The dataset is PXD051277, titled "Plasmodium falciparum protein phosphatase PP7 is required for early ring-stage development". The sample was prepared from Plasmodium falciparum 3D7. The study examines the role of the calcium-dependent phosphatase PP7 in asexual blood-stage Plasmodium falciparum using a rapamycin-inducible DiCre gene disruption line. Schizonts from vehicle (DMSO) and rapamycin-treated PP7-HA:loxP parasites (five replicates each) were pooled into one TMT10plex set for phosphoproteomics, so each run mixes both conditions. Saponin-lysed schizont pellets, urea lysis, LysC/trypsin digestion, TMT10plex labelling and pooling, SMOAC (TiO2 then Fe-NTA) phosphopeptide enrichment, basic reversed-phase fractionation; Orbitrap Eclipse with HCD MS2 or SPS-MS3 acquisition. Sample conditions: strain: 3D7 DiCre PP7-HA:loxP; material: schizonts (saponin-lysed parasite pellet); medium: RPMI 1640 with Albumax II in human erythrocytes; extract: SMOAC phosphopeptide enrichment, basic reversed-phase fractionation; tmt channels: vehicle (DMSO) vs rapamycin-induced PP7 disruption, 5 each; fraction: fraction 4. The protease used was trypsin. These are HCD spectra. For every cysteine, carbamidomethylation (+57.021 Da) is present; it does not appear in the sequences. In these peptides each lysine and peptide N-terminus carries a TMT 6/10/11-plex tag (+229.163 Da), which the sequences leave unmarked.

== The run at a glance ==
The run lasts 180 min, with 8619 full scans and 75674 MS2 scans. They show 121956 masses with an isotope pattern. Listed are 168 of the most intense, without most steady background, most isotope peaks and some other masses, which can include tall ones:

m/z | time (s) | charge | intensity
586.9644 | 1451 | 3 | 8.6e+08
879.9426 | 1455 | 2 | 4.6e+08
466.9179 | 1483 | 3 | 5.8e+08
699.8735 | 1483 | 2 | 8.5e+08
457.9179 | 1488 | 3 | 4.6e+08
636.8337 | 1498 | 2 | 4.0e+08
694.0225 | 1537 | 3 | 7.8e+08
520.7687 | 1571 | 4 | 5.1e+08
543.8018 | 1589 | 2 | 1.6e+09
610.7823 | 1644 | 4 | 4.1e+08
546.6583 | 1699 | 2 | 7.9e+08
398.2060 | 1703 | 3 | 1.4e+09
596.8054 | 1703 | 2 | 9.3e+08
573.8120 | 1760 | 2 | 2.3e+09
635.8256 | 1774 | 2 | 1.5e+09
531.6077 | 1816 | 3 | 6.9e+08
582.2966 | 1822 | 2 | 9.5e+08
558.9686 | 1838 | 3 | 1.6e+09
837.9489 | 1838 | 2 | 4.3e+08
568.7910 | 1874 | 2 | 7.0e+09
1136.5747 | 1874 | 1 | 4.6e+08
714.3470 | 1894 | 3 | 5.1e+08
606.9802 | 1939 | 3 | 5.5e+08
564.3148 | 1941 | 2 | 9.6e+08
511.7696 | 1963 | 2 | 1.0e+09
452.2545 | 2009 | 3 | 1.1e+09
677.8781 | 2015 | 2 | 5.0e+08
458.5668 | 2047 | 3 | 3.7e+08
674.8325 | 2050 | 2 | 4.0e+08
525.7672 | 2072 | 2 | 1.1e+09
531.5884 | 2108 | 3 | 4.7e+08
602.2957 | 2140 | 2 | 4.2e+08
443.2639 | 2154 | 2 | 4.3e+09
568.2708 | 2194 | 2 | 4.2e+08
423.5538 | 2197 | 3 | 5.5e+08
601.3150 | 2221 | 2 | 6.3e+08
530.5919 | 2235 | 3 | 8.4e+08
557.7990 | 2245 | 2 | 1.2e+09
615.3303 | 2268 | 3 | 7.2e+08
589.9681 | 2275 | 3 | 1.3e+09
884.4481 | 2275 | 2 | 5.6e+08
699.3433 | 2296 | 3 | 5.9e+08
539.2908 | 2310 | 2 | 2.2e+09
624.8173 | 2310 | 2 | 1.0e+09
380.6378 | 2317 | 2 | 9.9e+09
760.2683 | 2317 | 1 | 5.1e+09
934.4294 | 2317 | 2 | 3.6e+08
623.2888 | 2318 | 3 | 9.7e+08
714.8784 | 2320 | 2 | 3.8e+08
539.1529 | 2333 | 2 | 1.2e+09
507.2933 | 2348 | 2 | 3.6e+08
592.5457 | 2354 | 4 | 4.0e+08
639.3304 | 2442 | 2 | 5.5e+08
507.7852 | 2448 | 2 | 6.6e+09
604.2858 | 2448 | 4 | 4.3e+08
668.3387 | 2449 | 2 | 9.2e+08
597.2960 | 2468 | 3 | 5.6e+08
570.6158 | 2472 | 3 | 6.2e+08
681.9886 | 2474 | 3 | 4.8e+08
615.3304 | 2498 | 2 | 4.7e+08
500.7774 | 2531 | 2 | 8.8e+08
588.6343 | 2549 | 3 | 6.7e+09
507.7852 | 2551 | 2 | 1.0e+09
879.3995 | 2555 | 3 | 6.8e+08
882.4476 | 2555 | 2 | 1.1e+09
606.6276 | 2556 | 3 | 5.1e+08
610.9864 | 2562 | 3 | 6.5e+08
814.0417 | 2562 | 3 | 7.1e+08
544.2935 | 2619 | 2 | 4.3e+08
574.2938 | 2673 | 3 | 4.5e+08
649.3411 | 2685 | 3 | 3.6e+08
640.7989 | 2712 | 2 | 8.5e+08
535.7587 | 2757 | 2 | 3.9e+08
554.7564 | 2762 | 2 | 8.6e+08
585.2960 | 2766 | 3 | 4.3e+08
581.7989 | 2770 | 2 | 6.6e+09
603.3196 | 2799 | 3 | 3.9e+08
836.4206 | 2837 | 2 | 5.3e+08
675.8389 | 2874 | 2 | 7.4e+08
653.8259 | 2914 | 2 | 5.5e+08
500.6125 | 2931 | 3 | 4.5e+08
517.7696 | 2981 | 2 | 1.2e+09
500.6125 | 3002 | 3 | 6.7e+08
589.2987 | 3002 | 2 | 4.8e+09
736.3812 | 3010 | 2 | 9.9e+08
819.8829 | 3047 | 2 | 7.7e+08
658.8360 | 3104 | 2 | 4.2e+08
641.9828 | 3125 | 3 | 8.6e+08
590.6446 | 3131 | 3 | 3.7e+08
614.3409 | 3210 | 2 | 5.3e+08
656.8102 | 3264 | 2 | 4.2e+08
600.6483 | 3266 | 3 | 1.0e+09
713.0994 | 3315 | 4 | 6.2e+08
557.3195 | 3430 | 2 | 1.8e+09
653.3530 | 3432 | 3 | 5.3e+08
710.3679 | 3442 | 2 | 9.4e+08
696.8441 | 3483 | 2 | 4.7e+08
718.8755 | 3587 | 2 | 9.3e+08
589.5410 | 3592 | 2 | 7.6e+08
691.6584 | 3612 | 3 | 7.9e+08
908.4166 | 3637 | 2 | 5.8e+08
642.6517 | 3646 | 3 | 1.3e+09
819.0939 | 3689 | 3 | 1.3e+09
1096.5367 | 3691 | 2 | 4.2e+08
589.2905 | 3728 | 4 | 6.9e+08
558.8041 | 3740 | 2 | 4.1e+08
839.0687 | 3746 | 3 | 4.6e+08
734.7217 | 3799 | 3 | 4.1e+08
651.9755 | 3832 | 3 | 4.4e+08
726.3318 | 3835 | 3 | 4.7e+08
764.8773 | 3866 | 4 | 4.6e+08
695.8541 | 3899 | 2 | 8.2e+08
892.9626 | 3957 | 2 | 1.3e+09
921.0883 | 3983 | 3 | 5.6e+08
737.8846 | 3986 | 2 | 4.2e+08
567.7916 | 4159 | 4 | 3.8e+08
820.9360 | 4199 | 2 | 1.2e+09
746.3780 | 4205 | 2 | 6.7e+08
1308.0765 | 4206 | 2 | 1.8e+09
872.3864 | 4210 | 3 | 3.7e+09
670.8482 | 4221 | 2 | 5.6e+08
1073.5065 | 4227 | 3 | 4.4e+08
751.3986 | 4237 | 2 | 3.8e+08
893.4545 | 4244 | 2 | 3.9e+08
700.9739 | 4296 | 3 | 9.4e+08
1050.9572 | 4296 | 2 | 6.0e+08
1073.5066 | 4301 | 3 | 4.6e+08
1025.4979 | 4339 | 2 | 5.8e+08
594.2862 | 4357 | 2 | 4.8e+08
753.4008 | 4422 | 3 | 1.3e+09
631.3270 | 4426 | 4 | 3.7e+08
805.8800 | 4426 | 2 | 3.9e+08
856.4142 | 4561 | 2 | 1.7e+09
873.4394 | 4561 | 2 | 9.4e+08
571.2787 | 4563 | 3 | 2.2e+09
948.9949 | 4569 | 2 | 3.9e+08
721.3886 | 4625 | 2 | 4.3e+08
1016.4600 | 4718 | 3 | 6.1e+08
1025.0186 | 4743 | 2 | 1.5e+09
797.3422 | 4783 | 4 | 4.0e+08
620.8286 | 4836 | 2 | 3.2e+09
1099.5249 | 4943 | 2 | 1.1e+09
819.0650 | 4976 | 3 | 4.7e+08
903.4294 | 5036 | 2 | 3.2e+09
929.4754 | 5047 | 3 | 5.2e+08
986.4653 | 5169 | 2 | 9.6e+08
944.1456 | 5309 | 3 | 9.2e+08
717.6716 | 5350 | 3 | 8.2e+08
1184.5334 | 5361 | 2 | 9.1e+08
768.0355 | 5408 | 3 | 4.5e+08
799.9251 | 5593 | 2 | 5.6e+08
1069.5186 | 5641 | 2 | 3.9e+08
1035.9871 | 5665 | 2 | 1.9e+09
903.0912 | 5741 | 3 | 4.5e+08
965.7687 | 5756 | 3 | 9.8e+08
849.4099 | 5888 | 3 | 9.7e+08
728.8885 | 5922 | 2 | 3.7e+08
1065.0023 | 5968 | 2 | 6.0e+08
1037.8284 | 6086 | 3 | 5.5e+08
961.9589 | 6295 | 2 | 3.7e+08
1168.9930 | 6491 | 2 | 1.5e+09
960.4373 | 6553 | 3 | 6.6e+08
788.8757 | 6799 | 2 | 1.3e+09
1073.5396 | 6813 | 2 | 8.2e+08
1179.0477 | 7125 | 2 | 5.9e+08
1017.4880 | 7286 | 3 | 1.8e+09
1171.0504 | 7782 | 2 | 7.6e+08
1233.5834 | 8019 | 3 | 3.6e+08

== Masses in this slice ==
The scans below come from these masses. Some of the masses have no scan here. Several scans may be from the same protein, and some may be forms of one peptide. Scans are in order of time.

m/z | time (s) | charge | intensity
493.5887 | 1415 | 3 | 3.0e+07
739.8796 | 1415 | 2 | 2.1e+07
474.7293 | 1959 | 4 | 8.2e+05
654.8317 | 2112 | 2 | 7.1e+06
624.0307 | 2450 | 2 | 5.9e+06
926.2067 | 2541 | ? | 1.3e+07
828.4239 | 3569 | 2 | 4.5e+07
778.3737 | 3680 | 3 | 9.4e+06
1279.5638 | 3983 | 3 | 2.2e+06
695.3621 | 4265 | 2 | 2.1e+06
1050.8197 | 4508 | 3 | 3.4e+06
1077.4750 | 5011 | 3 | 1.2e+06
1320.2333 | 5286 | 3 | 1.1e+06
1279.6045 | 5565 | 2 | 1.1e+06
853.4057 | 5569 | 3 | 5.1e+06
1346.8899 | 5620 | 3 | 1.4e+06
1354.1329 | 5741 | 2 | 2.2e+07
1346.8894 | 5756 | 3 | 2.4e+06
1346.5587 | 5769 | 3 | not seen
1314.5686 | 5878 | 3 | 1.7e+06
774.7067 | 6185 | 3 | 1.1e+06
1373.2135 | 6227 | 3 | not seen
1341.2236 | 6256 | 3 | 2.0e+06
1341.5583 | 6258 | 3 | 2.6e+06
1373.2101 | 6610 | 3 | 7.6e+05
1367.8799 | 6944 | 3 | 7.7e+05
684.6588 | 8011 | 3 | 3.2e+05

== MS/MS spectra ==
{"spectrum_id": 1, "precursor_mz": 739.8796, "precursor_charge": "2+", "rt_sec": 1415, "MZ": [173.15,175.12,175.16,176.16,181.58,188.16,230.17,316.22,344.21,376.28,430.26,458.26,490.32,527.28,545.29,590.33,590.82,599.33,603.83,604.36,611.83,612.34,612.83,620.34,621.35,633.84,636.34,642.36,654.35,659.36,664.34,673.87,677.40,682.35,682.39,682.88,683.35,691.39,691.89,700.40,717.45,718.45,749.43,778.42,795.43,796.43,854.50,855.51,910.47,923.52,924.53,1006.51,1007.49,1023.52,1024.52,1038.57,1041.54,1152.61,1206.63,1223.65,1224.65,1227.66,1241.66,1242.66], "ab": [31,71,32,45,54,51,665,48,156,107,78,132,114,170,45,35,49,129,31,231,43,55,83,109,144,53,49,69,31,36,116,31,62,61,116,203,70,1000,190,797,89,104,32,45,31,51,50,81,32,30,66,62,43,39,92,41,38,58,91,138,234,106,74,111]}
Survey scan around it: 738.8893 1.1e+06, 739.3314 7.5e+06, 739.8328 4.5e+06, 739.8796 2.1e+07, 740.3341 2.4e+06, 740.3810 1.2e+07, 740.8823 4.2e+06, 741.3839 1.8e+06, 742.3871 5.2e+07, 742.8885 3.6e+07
Proposed peptide: NNS[+79.9663]HINNK
ID confidence: firm
Source protein: Uncharacterized protein (PF3D7_1241200, Q8I517)
Identified fragments:
230.17: whole tag
316.22: a1+
344.21: b1+
376.28: y1+
430.26: a2+
458.26: b2+
490.32: y2+
527.28: b3-H3PO4+
604.36: y3+
664.34: b4-H3PO4+
717.45: y4+
854.50: y5+
923.52: y6-H3PO4+

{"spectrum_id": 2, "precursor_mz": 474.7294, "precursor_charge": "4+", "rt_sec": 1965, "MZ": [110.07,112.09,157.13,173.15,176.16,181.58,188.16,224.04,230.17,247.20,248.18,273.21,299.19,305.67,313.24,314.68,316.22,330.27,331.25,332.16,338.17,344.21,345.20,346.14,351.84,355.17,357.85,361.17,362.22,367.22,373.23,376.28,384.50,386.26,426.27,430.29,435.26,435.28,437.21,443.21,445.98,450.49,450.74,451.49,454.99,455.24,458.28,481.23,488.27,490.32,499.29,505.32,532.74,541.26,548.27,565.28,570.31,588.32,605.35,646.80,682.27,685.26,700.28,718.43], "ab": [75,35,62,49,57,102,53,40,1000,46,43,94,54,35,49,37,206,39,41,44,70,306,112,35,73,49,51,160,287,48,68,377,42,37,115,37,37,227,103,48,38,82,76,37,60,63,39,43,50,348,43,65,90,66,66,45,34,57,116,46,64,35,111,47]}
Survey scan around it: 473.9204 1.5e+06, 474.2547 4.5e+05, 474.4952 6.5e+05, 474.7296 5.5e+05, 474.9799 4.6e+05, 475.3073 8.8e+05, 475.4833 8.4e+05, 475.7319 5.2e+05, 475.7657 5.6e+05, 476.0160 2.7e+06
Proposed peptide: unknown

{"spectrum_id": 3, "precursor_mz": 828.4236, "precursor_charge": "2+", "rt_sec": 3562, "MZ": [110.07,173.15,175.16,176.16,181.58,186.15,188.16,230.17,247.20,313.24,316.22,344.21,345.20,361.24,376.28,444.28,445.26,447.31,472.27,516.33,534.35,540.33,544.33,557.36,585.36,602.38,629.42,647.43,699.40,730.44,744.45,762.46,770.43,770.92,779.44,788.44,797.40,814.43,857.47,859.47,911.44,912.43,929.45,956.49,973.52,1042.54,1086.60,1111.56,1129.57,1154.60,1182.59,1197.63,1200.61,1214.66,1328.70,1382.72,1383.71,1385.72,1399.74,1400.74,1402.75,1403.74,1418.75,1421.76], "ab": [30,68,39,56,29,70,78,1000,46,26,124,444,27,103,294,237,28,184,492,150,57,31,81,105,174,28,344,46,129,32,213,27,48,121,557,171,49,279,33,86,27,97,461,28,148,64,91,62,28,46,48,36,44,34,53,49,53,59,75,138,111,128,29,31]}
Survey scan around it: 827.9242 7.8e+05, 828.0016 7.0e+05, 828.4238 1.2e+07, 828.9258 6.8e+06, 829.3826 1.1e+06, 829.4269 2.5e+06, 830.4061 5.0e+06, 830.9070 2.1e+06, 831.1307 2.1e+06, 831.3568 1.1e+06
Proposed peptide: NQLNDDIS[+79.9663]AK
ID confidence: firm
Source protein: Uncharacterized protein (PF3D7_1241200, Q8I517)
Identified fragments:
230.17: whole tag
316.22: a1+
344.21: b1+
376.28: y1+
444.28: a2+
447.31: y2+
472.27: b2+
516.33: y3-H3PO4+
557.36: a3+
585.36: b3+
629.42: y4-H3PO4+
699.40: b4+
744.45: y5-H3PO4+
779.44: precursor-H3PO4++
797.40: b5-NH3+
814.43: b5+
859.47: y6-H3PO4+
911.44: b6-H2O+
912.43: b6-NH3+
929.45: b6+
973.52: y7-H3PO4+
1042.54: b7+
1086.60: y8-H3PO4+
1111.56: b8-H3PO4+
1182.59: b9-H3PO4+
1214.66: y9-H3PO4+

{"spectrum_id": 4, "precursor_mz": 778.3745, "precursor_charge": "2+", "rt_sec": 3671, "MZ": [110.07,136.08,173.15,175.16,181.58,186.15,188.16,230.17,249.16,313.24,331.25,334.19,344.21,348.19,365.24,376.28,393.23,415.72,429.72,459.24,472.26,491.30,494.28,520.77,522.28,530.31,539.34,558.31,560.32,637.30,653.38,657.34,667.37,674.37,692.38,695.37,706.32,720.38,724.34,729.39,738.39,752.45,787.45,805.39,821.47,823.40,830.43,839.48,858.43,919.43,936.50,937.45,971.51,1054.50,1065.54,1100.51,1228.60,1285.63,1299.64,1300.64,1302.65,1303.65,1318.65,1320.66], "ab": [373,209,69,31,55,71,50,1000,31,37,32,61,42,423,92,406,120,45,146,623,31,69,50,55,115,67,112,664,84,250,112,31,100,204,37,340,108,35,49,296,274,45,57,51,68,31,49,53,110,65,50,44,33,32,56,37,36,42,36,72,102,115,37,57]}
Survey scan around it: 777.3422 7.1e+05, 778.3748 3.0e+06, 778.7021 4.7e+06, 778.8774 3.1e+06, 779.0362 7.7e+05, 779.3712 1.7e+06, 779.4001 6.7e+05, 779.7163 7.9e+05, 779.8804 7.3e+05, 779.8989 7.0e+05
Proposed peptide: YEDS[+79.9663]VNYK
ID confidence: firm
Source protein: Uncharacterized protein (PF3D7_1241200, Q8I517)
Identified fragments:
136.08: Imm-Y
230.17: whole tag
365.24: a1+
376.28: y1+
393.23: b1+
494.28: a2+
522.28: b2+
539.34: y2+
637.30: b3+
653.38: y3+
706.32: b4-H3PO4+
729.39: precursor-H3PO4++
752.45: y4+
805.39: b5-H3PO4+
821.47: y5-H3PO4+
936.50: y6-H3PO4+
1065.54: y7-H3PO4+

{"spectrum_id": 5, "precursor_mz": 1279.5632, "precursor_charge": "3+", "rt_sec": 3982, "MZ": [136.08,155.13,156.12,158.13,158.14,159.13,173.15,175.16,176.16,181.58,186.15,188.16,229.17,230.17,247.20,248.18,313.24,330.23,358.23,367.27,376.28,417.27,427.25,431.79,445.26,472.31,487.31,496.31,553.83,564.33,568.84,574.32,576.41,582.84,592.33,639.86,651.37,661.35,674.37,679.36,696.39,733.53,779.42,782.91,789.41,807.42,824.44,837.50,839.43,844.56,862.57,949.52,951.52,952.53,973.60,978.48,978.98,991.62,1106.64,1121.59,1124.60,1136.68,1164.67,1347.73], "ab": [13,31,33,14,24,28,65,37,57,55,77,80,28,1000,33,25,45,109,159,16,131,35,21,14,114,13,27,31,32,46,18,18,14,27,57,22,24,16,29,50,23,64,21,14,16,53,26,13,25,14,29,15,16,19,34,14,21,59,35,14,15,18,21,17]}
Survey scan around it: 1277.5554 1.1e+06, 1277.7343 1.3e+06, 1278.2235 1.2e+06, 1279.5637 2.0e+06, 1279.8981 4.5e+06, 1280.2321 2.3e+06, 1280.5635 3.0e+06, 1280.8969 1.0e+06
Proposed peptide: not identified

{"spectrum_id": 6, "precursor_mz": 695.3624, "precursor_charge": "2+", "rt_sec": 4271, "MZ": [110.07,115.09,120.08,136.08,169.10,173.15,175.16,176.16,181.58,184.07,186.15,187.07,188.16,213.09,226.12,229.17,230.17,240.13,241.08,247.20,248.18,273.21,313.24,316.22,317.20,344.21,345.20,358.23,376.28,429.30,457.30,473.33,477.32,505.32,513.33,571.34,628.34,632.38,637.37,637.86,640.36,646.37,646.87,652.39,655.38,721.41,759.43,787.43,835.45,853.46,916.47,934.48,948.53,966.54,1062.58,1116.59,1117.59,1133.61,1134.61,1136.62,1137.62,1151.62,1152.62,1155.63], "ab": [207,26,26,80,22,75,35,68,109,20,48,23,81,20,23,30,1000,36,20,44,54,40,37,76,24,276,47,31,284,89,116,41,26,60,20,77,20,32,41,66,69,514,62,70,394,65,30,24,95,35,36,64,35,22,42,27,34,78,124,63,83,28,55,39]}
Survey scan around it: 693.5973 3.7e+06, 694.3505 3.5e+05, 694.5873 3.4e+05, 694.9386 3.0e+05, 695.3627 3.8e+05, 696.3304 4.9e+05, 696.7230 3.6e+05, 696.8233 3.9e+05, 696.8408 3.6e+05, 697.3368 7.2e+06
Proposed peptide: NINS[+79.9663]FEK
ID confidence: good
Source protein: Uncharacterized protein (PF3D7_1241200, Q8I517)
Identified fragments:
120.08: Imm-F
230.17: whole tag
316.22: a1+
344.21: b1+
376.28: y1+
429.30: a2+
457.30: b2+
505.32: y2+
571.34: b3+
640.36: b4-H3PO4+
646.37: precursor-H3PO4++
652.39: y3+
721.41: y4-H3PO4+
787.43: b5-H3PO4+
835.45: y5-H3PO4+
916.47: b6-H3PO4+
948.53: y6-H3PO4+

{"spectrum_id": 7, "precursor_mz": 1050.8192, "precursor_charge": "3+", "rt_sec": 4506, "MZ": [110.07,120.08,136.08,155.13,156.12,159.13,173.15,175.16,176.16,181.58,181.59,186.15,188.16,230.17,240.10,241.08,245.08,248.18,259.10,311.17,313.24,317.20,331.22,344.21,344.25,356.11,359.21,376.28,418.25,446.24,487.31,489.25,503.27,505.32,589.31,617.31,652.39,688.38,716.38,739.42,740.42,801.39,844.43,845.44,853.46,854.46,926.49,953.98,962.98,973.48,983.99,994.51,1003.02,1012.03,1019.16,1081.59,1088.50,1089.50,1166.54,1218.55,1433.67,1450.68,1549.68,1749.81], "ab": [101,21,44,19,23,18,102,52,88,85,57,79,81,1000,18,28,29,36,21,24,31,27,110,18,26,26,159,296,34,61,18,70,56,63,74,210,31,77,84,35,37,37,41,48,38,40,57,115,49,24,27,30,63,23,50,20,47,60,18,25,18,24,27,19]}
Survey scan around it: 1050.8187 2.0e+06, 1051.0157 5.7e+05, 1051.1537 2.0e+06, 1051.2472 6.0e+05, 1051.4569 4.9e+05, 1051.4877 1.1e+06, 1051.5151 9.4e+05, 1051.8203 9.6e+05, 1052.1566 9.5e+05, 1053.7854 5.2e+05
Compared with scan 6, the neutral mass is about 1760.73 Da heavier. The peaks in common include that scan's y1+, y2+ and y3+.
Proposed peptide: ESGNVQEDEEQLS[+79.9663]CRNINSFEK
ID confidence: firm
Source protein: Uncharacterized protein (PF3D7_1241200, Q8I517)
Identified fragments:
120.08: Imm-F
230.17: whole tag
259.10: internal SGN
331.22: a1+
359.21: b1+
376.28: y1+
418.25: a2+
446.24: b2+
487.31: y2-H2O+
503.27: b3+
505.32: y2+
589.31: a4+
617.31: b4+
652.39: y3+
688.38: a5+
716.38: b5+
739.42: y4+
844.43: b6+
853.46: y5+
854.46: y5+ M+1
973.48: b7+
1088.50: b8+
1089.50: b8+ M+1

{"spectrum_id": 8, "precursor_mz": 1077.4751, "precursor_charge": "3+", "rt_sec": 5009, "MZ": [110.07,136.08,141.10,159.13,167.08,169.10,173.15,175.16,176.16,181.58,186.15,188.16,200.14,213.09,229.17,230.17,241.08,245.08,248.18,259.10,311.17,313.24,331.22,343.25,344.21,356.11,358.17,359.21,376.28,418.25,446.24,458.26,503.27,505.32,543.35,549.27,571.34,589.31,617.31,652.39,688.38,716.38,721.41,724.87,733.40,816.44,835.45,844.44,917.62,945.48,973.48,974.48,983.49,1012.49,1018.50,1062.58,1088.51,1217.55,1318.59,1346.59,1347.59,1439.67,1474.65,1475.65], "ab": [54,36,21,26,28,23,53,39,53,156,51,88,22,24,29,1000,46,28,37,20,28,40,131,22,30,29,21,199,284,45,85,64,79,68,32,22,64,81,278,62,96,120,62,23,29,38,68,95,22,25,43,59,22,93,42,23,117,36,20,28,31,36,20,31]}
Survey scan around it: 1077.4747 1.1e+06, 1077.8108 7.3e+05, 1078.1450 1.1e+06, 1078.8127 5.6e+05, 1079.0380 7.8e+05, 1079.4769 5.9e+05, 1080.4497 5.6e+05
Compared with scan 7, this peptide measures about 79.97 Da heavier. Recurring here: that scan's b4+, b5+, b6+, b7+, b8+, y1+, y2+ and y3+.
Proposed peptide: ESGNVQEDEEQLS[+79.9663]CRNINS[+79.9663]FEK
ID confidence: firm
Source protein: Uncharacterized protein (PF3D7_1241200, Q8I517)
Identified fragments:
230.17: whole tag
259.10: internal SGN
331.22: a1+
358.17: internal SGNV
359.21: b1+
376.28: y1+
418.25: a2+
446.24: b2+
503.27: b3+
505.32: y2+
589.31: a4+
617.31: b4+
652.39: y3+
688.38: a5+
716.38: b5+
721.41: y4-H3PO4+
816.44: a6+
835.45: y5-H3PO4+
844.44: b6+
945.48: a7+
973.48: b7+
1062.58: y7-H3PO4+
1088.51: b8+
1217.55: b9+
1318.59: a10+
1346.59: b10+
1347.59: b10+ M+1
1474.65: b11+
1475.65: b11+ M+1

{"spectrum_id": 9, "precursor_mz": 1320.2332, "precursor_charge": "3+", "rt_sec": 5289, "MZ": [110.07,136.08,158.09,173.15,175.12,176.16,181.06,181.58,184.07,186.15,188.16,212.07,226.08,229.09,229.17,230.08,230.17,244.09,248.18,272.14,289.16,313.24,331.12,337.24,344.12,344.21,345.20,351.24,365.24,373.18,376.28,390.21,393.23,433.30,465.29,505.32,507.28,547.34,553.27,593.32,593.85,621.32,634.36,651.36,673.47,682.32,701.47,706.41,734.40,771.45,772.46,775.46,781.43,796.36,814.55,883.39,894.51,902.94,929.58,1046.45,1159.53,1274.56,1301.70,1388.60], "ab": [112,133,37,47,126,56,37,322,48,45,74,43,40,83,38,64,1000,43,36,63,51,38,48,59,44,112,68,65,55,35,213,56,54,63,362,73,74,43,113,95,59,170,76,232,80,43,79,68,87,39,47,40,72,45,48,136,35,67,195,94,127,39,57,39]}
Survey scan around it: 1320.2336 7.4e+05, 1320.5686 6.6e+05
Proposed peptide: NKIDQEDSTMS[+79.9663]DEYNM[+15.9949]NNDLYSNEYTNR with an M+1 precursor
ID confidence: fair
Runners-up: NKIDQEDSTM[+15.9949]SDEY[+79.9663]NMNNDLYSNEYTNR with an M+1 precursor - speculative; NKIDQEDSTM[+15.9949]S[+79.9663]DEYNMNNDLYSNEYTNR with an M+1 precursor - speculative
Localization is not certain.
Source protein: Uncharacterized protein (PF3D7_1241200, Q8I517)
Identified fragments for the leading candidate:
136.08: Imm-Y
158.09: y1-NH3+
175.12: y1+
229.09: internal NN
230.08: internal ND
230.17: whole tag
244.09: internal DQ
272.14: y2-NH3+
289.16: y2+
331.12: internal SNE
344.12: internal NND
344.21: b1+
351.24: b2++
373.18: y3-NH3+
390.21: y3+
465.29: b4++
553.27: y4+
593.85: b6++
651.36: b7++
673.47: a2+
682.32: y5+
701.47: b2+
796.36: y6+
814.55: b3+
883.39: y7+
902.94: b12-H3PO4++
929.58: b4+
1046.45: y8+
1159.53: y9+
1274.56: y10+
1301.70: b7+
1388.60: y11+

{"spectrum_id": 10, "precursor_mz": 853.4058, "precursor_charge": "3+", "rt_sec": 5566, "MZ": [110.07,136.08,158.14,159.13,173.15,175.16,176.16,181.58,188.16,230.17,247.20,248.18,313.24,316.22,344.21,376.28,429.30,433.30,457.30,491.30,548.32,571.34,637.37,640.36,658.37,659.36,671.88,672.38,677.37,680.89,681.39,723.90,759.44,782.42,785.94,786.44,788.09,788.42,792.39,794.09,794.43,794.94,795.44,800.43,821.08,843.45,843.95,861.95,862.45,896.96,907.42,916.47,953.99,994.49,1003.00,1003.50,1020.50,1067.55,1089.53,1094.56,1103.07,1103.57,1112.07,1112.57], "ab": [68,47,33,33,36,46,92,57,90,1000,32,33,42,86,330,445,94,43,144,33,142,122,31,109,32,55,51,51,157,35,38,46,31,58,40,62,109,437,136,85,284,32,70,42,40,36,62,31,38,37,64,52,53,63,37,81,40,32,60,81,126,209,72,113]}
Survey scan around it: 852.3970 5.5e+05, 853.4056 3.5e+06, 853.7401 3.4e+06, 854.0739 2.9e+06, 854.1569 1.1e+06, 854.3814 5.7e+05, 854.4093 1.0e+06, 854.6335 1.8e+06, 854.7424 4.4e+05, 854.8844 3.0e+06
Relative to scan 6, this peptide measures about 1168.49 Da heavier. The peaks in common include that scan's b1+, b2+, b3+ and y1+.
Proposed peptide: NINS[+79.9663]FEKS[+79.9663]IDDEGDK
ID confidence: firm
Source protein: Uncharacterized protein (PF3D7_1241200, Q8I517)
Identified fragments:
230.17: whole tag
316.22: a1+
344.21: b1+
376.28: y1+
429.30: a2+
457.30: b2+
491.30: y2+
548.32: y3+
571.34: b3+
637.37: b7-H3PO4++
640.36: b4-H3PO4+
659.36: y4-H2O+
677.37: y4+
723.90: y9-H3PO4++
788.42: y10-H3PO4++
792.39: y5+
861.95: y11-H3PO4++
862.45: y11-H3PO4++ M+1
907.42: y6+
916.47: b6-H3PO4+
1020.50: y7+
1089.53: y8-H3PO4+

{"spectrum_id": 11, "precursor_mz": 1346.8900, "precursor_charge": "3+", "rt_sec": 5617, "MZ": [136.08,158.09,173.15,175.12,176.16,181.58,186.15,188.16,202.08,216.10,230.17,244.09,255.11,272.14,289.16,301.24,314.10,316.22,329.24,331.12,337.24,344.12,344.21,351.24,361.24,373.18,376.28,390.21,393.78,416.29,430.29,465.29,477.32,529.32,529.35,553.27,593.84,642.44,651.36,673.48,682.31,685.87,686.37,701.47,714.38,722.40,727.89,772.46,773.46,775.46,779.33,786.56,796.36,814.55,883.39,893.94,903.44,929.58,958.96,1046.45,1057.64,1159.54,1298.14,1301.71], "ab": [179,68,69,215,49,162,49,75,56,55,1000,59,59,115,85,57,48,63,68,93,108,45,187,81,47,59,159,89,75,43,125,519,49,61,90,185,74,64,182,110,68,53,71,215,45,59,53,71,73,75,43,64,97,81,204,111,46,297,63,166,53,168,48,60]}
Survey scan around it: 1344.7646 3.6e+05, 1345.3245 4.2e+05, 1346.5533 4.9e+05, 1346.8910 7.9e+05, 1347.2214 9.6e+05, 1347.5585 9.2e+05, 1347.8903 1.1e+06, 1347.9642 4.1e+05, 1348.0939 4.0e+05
Proposed peptide: NKIDQEDS[+79.9663]T[+79.9663]MSDEYNM[+15.9949]NNDLYSNEYTNR with an M+1 precursor
ID confidence: speculative
Runners-up: NKIDQEDS[+79.9663]TM[+15.9949]S[+79.9663]DEYNMNNDLYSNEYTNR with an M+1 precursor - speculative; NKIDQEDS[+79.9663]TM[+15.9949]SDEY[+79.9663]NMNNDLYSNEYTNR with an M+1 precursor - speculative; NKIDQEDS[+79.9663]T[+79.9663]M[+15.9949]SDEYNMNNDLYSNEYTNR with an M+1 precursor - speculative
Localization is not certain.
Source protein: Uncharacterized protein (PF3D7_1241200, Q8I517)
Identified fragments for the leading candidate:
136.08: Imm-Y
158.09: y1-NH3+
175.12: y1+
202.08: internal SN
216.10: internal TN
230.17: whole tag
244.09: internal DQ
272.14: y2-NH3+
289.16: y2+
316.22: a1+
331.12: internal SNE
344.12: internal NND
344.21: b1+
351.24: b2++
373.18: y3-NH3+
390.21: y3+
465.29: b4++
529.32: b5++
553.27: y4+
593.84: b6++
651.36: b7++
673.48: a2+
682.31: y5+
685.87: b8-H3PO4++
686.37: b8-H3PO4++ M+1
701.47: b2+
779.33: y6-NH3+
786.56: a3+
796.36: y6+
814.55: b3+
883.39: y7+
929.58: b4+
1046.45: y8+
1057.64: b5+
1159.54: y9+
1301.71: b7+

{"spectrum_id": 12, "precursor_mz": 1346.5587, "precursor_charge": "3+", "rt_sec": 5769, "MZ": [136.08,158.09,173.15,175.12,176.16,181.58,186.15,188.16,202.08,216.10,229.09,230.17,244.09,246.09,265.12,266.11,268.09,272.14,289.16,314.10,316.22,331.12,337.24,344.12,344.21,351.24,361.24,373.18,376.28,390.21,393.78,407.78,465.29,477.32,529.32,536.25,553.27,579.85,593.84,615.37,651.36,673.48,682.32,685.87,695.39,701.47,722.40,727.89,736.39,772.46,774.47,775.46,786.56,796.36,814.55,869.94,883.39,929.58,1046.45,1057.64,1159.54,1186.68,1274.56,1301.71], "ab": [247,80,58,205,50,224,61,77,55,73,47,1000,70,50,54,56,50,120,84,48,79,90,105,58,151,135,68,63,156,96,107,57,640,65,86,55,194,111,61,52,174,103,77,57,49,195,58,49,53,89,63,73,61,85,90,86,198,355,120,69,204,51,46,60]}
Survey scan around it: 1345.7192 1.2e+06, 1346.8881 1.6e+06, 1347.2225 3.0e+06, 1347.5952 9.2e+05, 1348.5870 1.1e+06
Proposed peptide: NKIDQEDS[+79.9663]TM[+15.9949]S[+79.9663]DEYNMNNDLYSNEYTNR
ID confidence: tentative
Runners-up: NKIDQEDS[+79.9663]TM[+15.9949]SDEY[+79.9663]NMNNDLYSNEYTNR - speculative; NKIDQEDST[+79.9663]MS[+79.9663]DEYNM[+15.9949]NNDLYSNEYTNR - speculative
Localization is not certain.
Source protein: Uncharacterized protein (PF3D7_1241200, Q8I517)
Identified fragments for the leading candidate:
136.08: Imm-Y
158.09: y1-NH3+
175.12: y1+
202.08: internal SN
216.10: internal TN
229.09: internal NN
230.17: whole tag
244.09: internal DQ
246.09: internal NM
265.12: internal YT
272.14: y2-NH3+
289.16: y2+
316.22: a1+
331.12: internal SNE
344.12: internal NND
344.21: b1+
351.24: b2++
373.18: y3-NH3+
390.21: y3+
407.78: b3++
465.29: b4++
529.32: b5++
536.25: y4-NH3+
553.27: y4+
593.84: b6++
651.36: b7++
673.48: a2+
682.32: y5+
685.87: b8-H3PO4++
701.47: b2+
736.39: b9-H3PO4++
786.56: a3+
796.36: y6+
814.55: b3+
883.39: y7+
929.58: b4+
1046.45: y8+
1057.64: b5+
1159.54: y9+
1186.68: b6+
1274.56: y10+
1301.71: b7+

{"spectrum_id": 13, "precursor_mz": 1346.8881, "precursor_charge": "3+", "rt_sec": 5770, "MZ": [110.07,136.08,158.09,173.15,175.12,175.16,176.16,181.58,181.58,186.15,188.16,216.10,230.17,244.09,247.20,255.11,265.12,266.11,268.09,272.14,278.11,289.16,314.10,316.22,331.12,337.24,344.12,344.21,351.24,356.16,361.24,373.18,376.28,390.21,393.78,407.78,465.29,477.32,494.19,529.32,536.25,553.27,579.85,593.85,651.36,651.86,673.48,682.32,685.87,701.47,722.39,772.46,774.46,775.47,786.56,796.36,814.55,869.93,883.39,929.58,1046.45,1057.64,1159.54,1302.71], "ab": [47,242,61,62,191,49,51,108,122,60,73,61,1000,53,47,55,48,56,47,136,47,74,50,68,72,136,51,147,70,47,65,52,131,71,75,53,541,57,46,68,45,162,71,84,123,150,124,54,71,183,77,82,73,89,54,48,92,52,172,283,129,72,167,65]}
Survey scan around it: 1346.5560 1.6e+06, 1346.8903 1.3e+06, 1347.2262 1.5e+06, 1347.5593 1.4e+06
Proposed peptide: NKIDQEDS[+79.9663]TM[+15.9949]S[+79.9663]DEYNMNNDLYSNEYTNR with an M+1 precursor
ID confidence: tentative
Runners-up: NKIDQEDS[+79.9663]TM[+15.9949]SDEY[+79.9663]NMNNDLYSNEYTNR with an M+1 precursor - speculative; NKIDQEDS[+79.9663]T[+79.9663]M[+15.9949]SDEYNMNNDLYSNEYTNR with an M+1 precursor - speculative; NKIDQEDST[+79.9663]MS[+79.9663]DEYNM[+15.9949]NNDLYSNEYTNR with an M+1 precursor - speculative
Localization is not certain.
Source protein: Uncharacterized protein (PF3D7_1241200, Q8I517)
Identified fragments for the leading candidate:
136.08: Imm-Y
158.09: y1-NH3+
175.12: y1+
216.10: internal TN
230.17: whole tag
244.09: internal DQ
265.12: internal YT
272.14: y2-NH3+
278.11: internal YN
289.16: y2+
316.22: a1+
331.12: internal SNE
344.12: internal NND
344.21: b1+
351.24: b2++
373.18: y3-NH3+
390.21: y3+
407.78: b3++
465.29: b4++
494.19: internal YSNE
529.32: b5++
536.25: y4-NH3+
553.27: y4+
593.85: b6++
651.36: b7++
651.86: b7++ M+1
673.48: a2+
682.32: y5+
685.87: b8-H3PO4++
701.47: b2+
786.56: a3+
796.36: y6+
814.55: b3+
883.39: y7+
929.58: b4+
1046.45: y8+
1057.64: b5+
1159.54: y9+

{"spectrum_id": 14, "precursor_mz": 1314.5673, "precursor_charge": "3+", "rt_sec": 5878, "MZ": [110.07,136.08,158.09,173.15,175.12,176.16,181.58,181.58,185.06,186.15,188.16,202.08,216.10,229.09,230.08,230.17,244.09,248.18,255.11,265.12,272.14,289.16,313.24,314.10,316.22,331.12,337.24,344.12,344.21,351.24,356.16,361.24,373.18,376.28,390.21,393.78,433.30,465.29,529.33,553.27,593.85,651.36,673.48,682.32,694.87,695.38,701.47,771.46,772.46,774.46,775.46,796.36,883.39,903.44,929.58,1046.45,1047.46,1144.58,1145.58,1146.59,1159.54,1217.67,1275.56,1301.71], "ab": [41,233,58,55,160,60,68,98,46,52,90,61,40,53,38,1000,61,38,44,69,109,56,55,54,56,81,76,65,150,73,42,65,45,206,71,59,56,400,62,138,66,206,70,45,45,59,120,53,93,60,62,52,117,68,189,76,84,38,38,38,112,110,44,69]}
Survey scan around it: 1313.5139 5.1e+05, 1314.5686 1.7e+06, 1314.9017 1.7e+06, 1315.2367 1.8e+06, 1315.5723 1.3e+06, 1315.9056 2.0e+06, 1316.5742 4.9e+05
Proposed peptide: NKIDQEDSTMSDEY[+79.9663]NMNNDLYSNEYTNR
ID confidence: tentative
Runners-up: NKIDQEDSTMS[+79.9663]DEYNMNNDLYSNEYTNR - speculative; NKIDQEDST[+79.9663]MSDEYNMNNDLYSNEYTNR - speculative
Localization is not certain.
Source protein: Uncharacterized protein (PF3D7_1241200, Q8I517)
Identified fragments for the leading candidate:
136.08: Imm-Y
158.09: y1-NH3+
175.12: y1+
202.08: internal SN
216.10: internal TN
229.09: internal NN
230.08: internal ND
230.17: whole tag
244.09: internal DQ
265.12: internal YT
272.14: y2-NH3+
289.16: y2+
316.22: a1+
331.12: internal SNE
344.12: internal NND
344.21: b1+
351.24: b2++
373.18: y3-NH3+
390.21: y3+
465.29: b4++
529.33: b5++
553.27: y4+
593.85: b6++
651.36: b7++
673.48: a2+
682.32: y5+
694.87: b8++
695.38: b8++ M+1
701.47: b2+
796.36: y6+
883.39: y7+
903.44: b12-NH3++
929.58: b4+
1046.45: y8+
1047.46: y8+ M+1
1159.54: y9+
1301.71: b7+

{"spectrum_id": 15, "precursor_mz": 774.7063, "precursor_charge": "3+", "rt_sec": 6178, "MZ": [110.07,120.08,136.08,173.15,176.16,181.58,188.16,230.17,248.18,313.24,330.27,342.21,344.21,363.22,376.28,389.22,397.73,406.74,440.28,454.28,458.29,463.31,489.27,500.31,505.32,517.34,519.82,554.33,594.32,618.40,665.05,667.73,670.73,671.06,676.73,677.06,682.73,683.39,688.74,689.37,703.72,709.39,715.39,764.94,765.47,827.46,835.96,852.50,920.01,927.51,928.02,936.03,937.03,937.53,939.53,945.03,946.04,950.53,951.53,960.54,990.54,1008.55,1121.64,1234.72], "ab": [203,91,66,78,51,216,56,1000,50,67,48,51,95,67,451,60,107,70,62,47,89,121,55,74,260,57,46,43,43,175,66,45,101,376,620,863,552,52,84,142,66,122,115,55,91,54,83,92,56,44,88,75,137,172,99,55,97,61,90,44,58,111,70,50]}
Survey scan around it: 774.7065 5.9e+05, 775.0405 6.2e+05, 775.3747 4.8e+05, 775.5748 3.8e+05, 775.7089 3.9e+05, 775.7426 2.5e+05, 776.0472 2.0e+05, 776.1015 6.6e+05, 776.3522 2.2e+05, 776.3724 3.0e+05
Proposed peptide: NRS[+79.9663]RS[+79.9663]ILS[+79.9663]SSFLEK
ID confidence: tentative
Runners-up: NRS[+79.9663]RSILS[+79.9663]S[+79.9663]SFLEK - speculative; NRS[+79.9663]RS[+79.9663]ILSS[+79.9663]SFLEK - speculative
Localization is not certain.
Source protein: Uncharacterized protein (PF3D7_1241200, Q8I517)
Identified fragments for the leading candidate:
120.08: Imm-F
230.17: whole tag
344.21: b1+
363.22: b4-H3PO4++
376.28: y1+
500.31: b2+
505.32: y2+
618.40: y3+
765.47: y4+
852.50: y5+
939.53: y6+
1008.55: y7-H3PO4+
1121.64: y8-H3PO4+
1234.72: y9-H3PO4+

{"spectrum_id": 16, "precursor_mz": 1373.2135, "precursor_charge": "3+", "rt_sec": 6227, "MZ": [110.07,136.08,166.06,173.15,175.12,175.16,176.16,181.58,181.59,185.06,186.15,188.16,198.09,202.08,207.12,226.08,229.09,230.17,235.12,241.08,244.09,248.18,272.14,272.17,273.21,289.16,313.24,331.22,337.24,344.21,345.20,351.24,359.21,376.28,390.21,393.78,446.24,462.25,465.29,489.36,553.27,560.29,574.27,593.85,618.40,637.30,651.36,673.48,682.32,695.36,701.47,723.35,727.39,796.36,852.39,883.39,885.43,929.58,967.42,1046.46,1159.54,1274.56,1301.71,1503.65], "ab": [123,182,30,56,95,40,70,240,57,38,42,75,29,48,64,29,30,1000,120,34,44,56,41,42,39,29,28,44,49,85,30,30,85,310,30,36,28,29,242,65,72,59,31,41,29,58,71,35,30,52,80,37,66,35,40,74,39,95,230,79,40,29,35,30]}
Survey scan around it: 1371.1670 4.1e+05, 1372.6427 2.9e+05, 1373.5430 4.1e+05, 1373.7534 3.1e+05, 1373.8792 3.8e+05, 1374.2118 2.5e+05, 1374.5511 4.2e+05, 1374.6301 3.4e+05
Proposed peptide: NKIDQEDS[+79.9663]T[+79.9663]MS[+79.9663]DEYNM[+15.9949]NNDLYSNEYTNR
ID confidence: speculative
Runners-up: NKIDQEDS[+79.9663]TM[+15.9949]S[+79.9663]DEY[+79.9663]NMNNDLYSNEYTNR - speculative; NKIDQEDS[+79.9663]T[+79.9663]M[+15.9949]S[+79.9663]DEYNMNNDLYSNEYTNR - speculative; NKIDQEDST[+79.9663]M[+15.9949]S[+79.9663]DEY[+79.9663]NMNNDLYSNEYTNR - speculative
Localization is not certain.
Source protein: Uncharacterized protein (PF3D7_1241200, Q8I517), if the peptide is right
Identified fragments for the leading candidate:
136.08: Imm-Y
175.12: y1+
230.17: whole tag
272.14: y2-NH3+
289.16: y2+
344.21: b1+
351.24: b2++
390.21: y3+
465.29: b4++
553.27: y4+
593.85: b6++
651.36: b7++
673.48: a2+
682.32: y5+
701.47: b2+
796.36: y6+
883.39: y7+
929.58: b4+
1046.46: y8+
1159.54: y9+
1274.56: y10+
1301.71: b7+

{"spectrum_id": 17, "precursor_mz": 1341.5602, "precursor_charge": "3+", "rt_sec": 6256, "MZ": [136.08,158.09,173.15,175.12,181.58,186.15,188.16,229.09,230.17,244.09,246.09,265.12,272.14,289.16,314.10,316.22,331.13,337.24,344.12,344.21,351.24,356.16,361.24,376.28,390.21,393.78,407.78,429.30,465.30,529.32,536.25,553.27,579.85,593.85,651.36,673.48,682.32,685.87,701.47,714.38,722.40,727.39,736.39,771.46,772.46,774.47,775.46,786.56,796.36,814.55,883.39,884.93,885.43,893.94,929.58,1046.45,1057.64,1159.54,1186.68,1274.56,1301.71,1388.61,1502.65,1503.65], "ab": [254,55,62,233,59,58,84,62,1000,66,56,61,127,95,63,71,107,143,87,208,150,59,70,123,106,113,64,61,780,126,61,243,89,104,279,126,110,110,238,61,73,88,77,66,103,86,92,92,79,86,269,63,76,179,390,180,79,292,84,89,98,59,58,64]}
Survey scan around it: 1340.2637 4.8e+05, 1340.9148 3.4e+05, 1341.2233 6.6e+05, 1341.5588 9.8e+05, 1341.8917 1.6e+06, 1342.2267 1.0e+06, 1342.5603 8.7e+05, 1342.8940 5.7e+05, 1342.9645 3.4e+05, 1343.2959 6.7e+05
Proposed peptide: NKIDQEDS[+79.9663]TMS[+79.9663]DEYNMNNDLYSNEYTNR with an M+1 precursor
ID confidence: tentative
Runners-up: NKIDQEDS[+79.9663]TMSDEY[+79.9663]NMNNDLYSNEYTNR with an M+1 precursor - tentative
Localization is not certain.
Source protein: Uncharacterized protein (PF3D7_1241200, Q8I517)
Identified fragments for the leading candidate:
136.08: Imm-Y
158.09: y1-NH3+
175.12: y1+
229.09: internal NN
230.17: whole tag
244.09: internal DQ
246.09: internal NM
265.12: internal YT
272.14: y2-NH3+
289.16: y2+
316.22: a1+
331.13: internal SNE
344.12: internal NND
344.21: b1+
351.24: b2++
390.21: y3+
407.78: b3++
465.30: b4++
529.32: b5++
536.25: y4-NH3+
553.27: y4+
593.85: b6++
651.36: b7++
673.48: a2+
682.32: y5+
685.87: b8-H3PO4++
701.47: b2+
736.39: b9-H3PO4++
786.56: a3+
796.36: y6+
814.55: b3+
883.39: y7+
929.58: b4+
1046.45: y8+
1057.64: b5+
1159.54: y9+
1186.68: b6+
1274.56: y10+
1301.71: b7+
1388.61: y11+
1502.65: y12+
1503.65: y12+ M+1

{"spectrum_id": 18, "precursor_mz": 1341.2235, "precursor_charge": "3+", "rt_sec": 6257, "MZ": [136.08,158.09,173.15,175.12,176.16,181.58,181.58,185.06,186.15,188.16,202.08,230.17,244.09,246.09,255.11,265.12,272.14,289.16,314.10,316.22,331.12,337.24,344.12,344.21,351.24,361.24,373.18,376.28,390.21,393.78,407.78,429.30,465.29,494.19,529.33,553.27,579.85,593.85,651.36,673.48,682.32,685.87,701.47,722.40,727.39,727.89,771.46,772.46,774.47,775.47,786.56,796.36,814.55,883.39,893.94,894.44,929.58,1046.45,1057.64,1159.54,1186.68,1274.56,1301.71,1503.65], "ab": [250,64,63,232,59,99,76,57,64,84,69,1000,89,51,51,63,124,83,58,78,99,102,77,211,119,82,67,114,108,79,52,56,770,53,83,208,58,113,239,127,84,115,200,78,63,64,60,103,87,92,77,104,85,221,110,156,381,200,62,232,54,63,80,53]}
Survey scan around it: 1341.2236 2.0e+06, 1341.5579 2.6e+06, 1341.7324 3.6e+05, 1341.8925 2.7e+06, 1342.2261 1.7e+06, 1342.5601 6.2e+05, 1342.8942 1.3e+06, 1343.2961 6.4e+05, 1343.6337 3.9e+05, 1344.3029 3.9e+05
Proposed peptide: NKIDQEDS[+79.9663]TMS[+79.9663]DEYNMNNDLYSNEYTNR
ID confidence: tentative
Runners-up: NKIDQEDS[+79.9663]TMSDEY[+79.9663]NMNNDLYSNEYTNR - speculative; NKIDQEDS[+79.9663]T[+79.9663]MSDEYNMNNDLYSNEYTNR - speculative
Localization is not certain.
Source protein: Uncharacterized protein (PF3D7_1241200, Q8I517)
Identified fragments for the leading candidate:
136.08: Imm-Y
158.09: y1-NH3+
175.12: y1+
202.08: internal SN
230.17: whole tag
244.09: internal DQ
246.09: internal NM
265.12: internal YT
272.14: y2-NH3+
289.16: y2+
316.22: a1+
331.12: internal SNE
344.12: internal NND
344.21: b1+
351.24: b2++
373.18: y3-NH3+
390.21: y3+
407.78: b3++
465.29: b4++
494.19: internal YSNE
529.33: b5++
553.27: y4+
593.85: b6++
651.36: b7++
673.48: a2+
682.32: y5+
685.87: b8-H3PO4++
701.47: b2+
786.56: a3+
796.36: y6+
814.55: b3+
883.39: y7+
929.58: b4+
1046.45: y8+
1057.64: b5+
1159.54: y9+
1186.68: b6+
1274.56: y10+
1301.71: b7+

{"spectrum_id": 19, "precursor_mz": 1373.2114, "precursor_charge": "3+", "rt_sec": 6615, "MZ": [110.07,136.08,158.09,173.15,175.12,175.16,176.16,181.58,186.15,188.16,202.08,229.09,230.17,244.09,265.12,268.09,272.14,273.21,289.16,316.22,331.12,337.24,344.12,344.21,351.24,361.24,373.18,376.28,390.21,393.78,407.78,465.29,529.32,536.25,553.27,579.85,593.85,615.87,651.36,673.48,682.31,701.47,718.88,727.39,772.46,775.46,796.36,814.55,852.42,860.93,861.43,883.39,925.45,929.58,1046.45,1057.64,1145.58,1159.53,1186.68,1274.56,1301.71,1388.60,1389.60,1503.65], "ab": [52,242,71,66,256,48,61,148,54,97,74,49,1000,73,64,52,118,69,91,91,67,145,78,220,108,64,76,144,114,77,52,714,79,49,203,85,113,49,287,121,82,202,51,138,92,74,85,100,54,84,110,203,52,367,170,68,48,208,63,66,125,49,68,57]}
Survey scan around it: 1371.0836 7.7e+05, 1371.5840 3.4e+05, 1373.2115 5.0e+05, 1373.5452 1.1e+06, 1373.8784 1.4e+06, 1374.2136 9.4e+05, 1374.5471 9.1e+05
Proposed peptide: NKIDQEDS[+79.9663]TMS[+79.9663]DEY[+79.9663]NM[+15.9949]NNDLYSNEYTNR
ID confidence: speculative
Runners-up: NKIDQEDST[+79.9663]MS[+79.9663]DEY[+79.9663]NM[+15.9949]NNDLYSNEYTNR - speculative; NKIDQEDS[+79.9663]T[+79.9663]MS[+79.9663]DEYNM[+15.9949]NNDLYSNEYTNR - speculative; NKIDQEDS[+79.9663]T[+79.9663]MSDEY[+79.9663]NM[+15.9949]NNDLYSNEYTNR - speculative
Localization is not certain.
Source protein: Uncharacterized protein (PF3D7_1241200, Q8I517)
Identified fragments for the leading candidate:
136.08: Imm-Y
158.09: y1-NH3+
175.12: y1+
202.08: internal SN
229.09: internal NN
230.17: whole tag
244.09: internal DQ
265.12: internal YT
272.14: y2-NH3+
289.16: y2+
316.22: a1+
331.12: internal SNE
344.12: internal NND
344.21: b1+
351.24: b2++
373.18: y3-NH3+
390.21: y3+
407.78: b3++
465.29: b4++
529.32: b5++
536.25: y4-NH3+
553.27: y4+
593.85: b6++
651.36: b7++
673.48: a2+
682.31: y5+
701.47: b2+
796.36: y6+
814.55: b3+
883.39: y7+
929.58: b4+
1046.45: y8+
1057.64: b5+
1159.53: y9+
1186.68: b6+
1274.56: y10+
1301.71: b7+
1388.60: y11+
1389.60: y11+ M+1

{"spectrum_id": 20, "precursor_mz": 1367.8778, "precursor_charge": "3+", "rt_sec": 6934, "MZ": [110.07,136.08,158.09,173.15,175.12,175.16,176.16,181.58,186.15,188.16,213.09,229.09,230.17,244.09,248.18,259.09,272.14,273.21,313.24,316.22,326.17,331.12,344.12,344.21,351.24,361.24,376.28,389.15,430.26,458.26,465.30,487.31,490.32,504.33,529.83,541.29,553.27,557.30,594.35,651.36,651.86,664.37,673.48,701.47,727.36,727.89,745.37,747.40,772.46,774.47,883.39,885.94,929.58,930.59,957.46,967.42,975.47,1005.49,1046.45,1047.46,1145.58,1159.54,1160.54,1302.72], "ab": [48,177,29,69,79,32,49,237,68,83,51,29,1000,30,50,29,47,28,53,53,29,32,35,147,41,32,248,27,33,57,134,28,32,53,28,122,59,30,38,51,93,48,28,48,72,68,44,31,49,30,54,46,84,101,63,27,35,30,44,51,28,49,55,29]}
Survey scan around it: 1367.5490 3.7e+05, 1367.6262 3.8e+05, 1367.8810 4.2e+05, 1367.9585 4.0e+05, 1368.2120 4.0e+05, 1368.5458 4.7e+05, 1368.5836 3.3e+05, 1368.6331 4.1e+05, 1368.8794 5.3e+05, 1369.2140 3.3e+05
Proposed peptide: NKIDQEDS[+79.9663]TMS[+79.9663]DEY[+79.9663]NMNNDLYSNEYTNR
ID confidence: speculative
Runners-up: NKIDQEDST[+79.9663]MS[+79.9663]DEY[+79.9663]NMNNDLYSNEYTNR - speculative; NKIDQEDS[+79.9663]T[+79.9663]MS[+79.9663]DEYNMNNDLYSNEYTNR - speculative; NKIDQEDS[+79.9663]T[+79.9663]MSDEY[+79.9663]NMNNDLYSNEYTNR - speculative
Localization is not certain.
Source protein: Uncharacterized protein (PF3D7_1241200, Q8I517)
Identified fragments for the leading candidate:
136.08: Imm-Y
158.09: y1-NH3+
175.12: y1+
230.17: whole tag
272.14: y2-NH3+
316.22: a1+
331.12: internal SNE
344.12: internal NND
344.21: b1+
351.24: b2++
465.30: b4++
553.27: y4+
651.36: b7++
673.48: a2+
701.47: b2+
883.39: y7+
929.58: b4+
1046.45: y8+
1047.46: y8+ M+1
1159.54: y9+
1160.54: y9+ M+1

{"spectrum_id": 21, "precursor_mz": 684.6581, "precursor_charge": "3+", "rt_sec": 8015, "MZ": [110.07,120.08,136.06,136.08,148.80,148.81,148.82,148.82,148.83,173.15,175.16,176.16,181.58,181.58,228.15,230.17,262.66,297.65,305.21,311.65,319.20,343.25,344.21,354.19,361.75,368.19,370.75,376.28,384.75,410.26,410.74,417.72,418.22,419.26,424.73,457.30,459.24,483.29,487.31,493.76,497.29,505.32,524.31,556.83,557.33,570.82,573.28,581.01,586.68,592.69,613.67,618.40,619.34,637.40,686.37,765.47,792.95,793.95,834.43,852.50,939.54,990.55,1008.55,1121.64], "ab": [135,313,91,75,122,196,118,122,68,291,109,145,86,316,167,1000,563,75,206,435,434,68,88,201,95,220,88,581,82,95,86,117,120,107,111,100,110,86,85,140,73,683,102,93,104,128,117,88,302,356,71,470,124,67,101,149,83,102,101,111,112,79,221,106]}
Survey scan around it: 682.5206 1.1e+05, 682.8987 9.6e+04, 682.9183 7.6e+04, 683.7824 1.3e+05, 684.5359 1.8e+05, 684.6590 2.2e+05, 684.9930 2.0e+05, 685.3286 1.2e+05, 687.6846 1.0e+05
Proposed peptide: S[+79.9663]RS[+79.9663]ILS[+79.9663]SSFLEK
ID confidence: good
Runners-up: S[+79.9663]RS[+79.9663]ILSS[+79.9663]SFLEK - speculative
Localization is not certain.
Source protein: Uncharacterized protein (PF3D7_1241200, Q8I517)
Identified fragments for the leading candidate:
120.08: Imm-F
228.15: b2-H3PO4++
230.17: whole tag
311.65: b3-H3PO4++
368.19: b4-H3PO4++
376.28: y1+
424.73: b5-H3PO4++
487.31: y2-H2O+
505.32: y2+
618.40: y3+
765.47: y4+
852.50: y5+
939.54: y6+
1008.55: y7-H3PO4+
1121.64: y8-H3PO4+

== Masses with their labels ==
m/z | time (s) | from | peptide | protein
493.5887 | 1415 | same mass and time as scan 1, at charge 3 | NNS[+79.9663]HINNK | Uncharacterized protein (Q8I517)
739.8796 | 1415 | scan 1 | NNS[+79.9663]HINNK | Uncharacterized protein (Q8I517)
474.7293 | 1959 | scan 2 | unlabelled | -
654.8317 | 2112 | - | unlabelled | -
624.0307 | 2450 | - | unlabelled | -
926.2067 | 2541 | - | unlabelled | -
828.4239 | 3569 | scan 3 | NQLNDDIS[+79.9663]AK | Uncharacterized protein (Q8I517)
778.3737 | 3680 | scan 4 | YEDS[+79.9663]VNYK | Uncharacterized protein (Q8I517)
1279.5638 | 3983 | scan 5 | unlabelled | -
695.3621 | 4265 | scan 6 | NINS[+79.9663]FEK | Uncharacterized protein (Q8I517)
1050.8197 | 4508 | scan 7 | ESGNVQEDEEQLS[+79.9663]CRNINSFEK | Uncharacterized protein (Q8I517)
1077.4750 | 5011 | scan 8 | ESGNVQEDEEQLS[+79.9663]CRNINS[+79.9663]FEK | Uncharacterized protein (Q8I517)
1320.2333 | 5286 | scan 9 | NKIDQEDSTMS[+79.9663]DEYNM[+15.9949]NNDLYSNEYTNR with an M+1 precursor (site uncertain) | Uncharacterized protein (Q8I517)
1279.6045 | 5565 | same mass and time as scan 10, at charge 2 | NINS[+79.9663]FEKS[+79.9663]IDDEGDK | Uncharacterized protein (Q8I517)
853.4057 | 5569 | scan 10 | NINS[+79.9663]FEKS[+79.9663]IDDEGDK | Uncharacterized protein (Q8I517)
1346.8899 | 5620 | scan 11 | NKIDQEDS[+79.9663]T[+79.9663]MSDEYNM[+15.9949]NNDLYSNEYTNR with an M+1 precursor (site uncertain) | Uncharacterized protein (Q8I517)
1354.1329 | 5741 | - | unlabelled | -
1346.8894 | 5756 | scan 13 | NKIDQEDS[+79.9663]TM[+15.9949]S[+79.9663]DEYNMNNDLYSNEYTNR with an M+1 precursor (site uncertain) | Uncharacterized protein (Q8I517)
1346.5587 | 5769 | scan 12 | NKIDQEDS[+79.9663]TM[+15.9949]S[+79.9663]DEYNMNNDLYSNEYTNR (site uncertain) | Uncharacterized protein (Q8I517)
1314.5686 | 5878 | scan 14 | NKIDQEDSTMSDEY[+79.9663]NMNNDLYSNEYTNR (site uncertain) | Uncharacterized protein (Q8I517)
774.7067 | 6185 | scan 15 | NRS[+79.9663]RS[+79.9663]ILS[+79.9663]SSFLEK (site uncertain) | Uncharacterized protein (Q8I517)
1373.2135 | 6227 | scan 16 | NKIDQEDS[+79.9663]T[+79.9663]MS[+79.9663]DEYNM[+15.9949]NNDLYSNEYTNR (only a guess) | Uncharacterized protein (Q8I517), if the peptide is right
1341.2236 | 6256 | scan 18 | NKIDQEDS[+79.9663]TMS[+79.9663]DEYNMNNDLYSNEYTNR (site uncertain) | Uncharacterized protein (Q8I517)
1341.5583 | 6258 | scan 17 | NKIDQEDS[+79.9663]TMS[+79.9663]DEYNMNNDLYSNEYTNR with an M+1 precursor (site uncertain) | Uncharacterized protein (Q8I517)
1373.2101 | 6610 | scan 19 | NKIDQEDS[+79.9663]TMS[+79.9663]DEY[+79.9663]NM[+15.9949]NNDLYSNEYTNR (site uncertain) | Uncharacterized protein (Q8I517)
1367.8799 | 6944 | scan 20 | NKIDQEDS[+79.9663]TMS[+79.9663]DEY[+79.9663]NMNNDLYSNEYTNR (site uncertain) | Uncharacterized protein (Q8I517)
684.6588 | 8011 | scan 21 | S[+79.9663]RS[+79.9663]ILS[+79.9663]SSFLEK (site uncertain) | Uncharacterized protein (Q8I517)

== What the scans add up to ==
- Scans 1, 3, 4, 6, 7, 8, 9, 10, 11, 12, 13, 14, 15, 17, 18, 19, 20 and 21: 9 peptides of Uncharacterized protein (PF3D7_1241200, Q8I517). These scans cover residues 855-882, 1357-1370, 1398-1405, 1448-1455, 2077-2106 and 2233-2242 of its 2309 residues. Scan 16 may belong here too.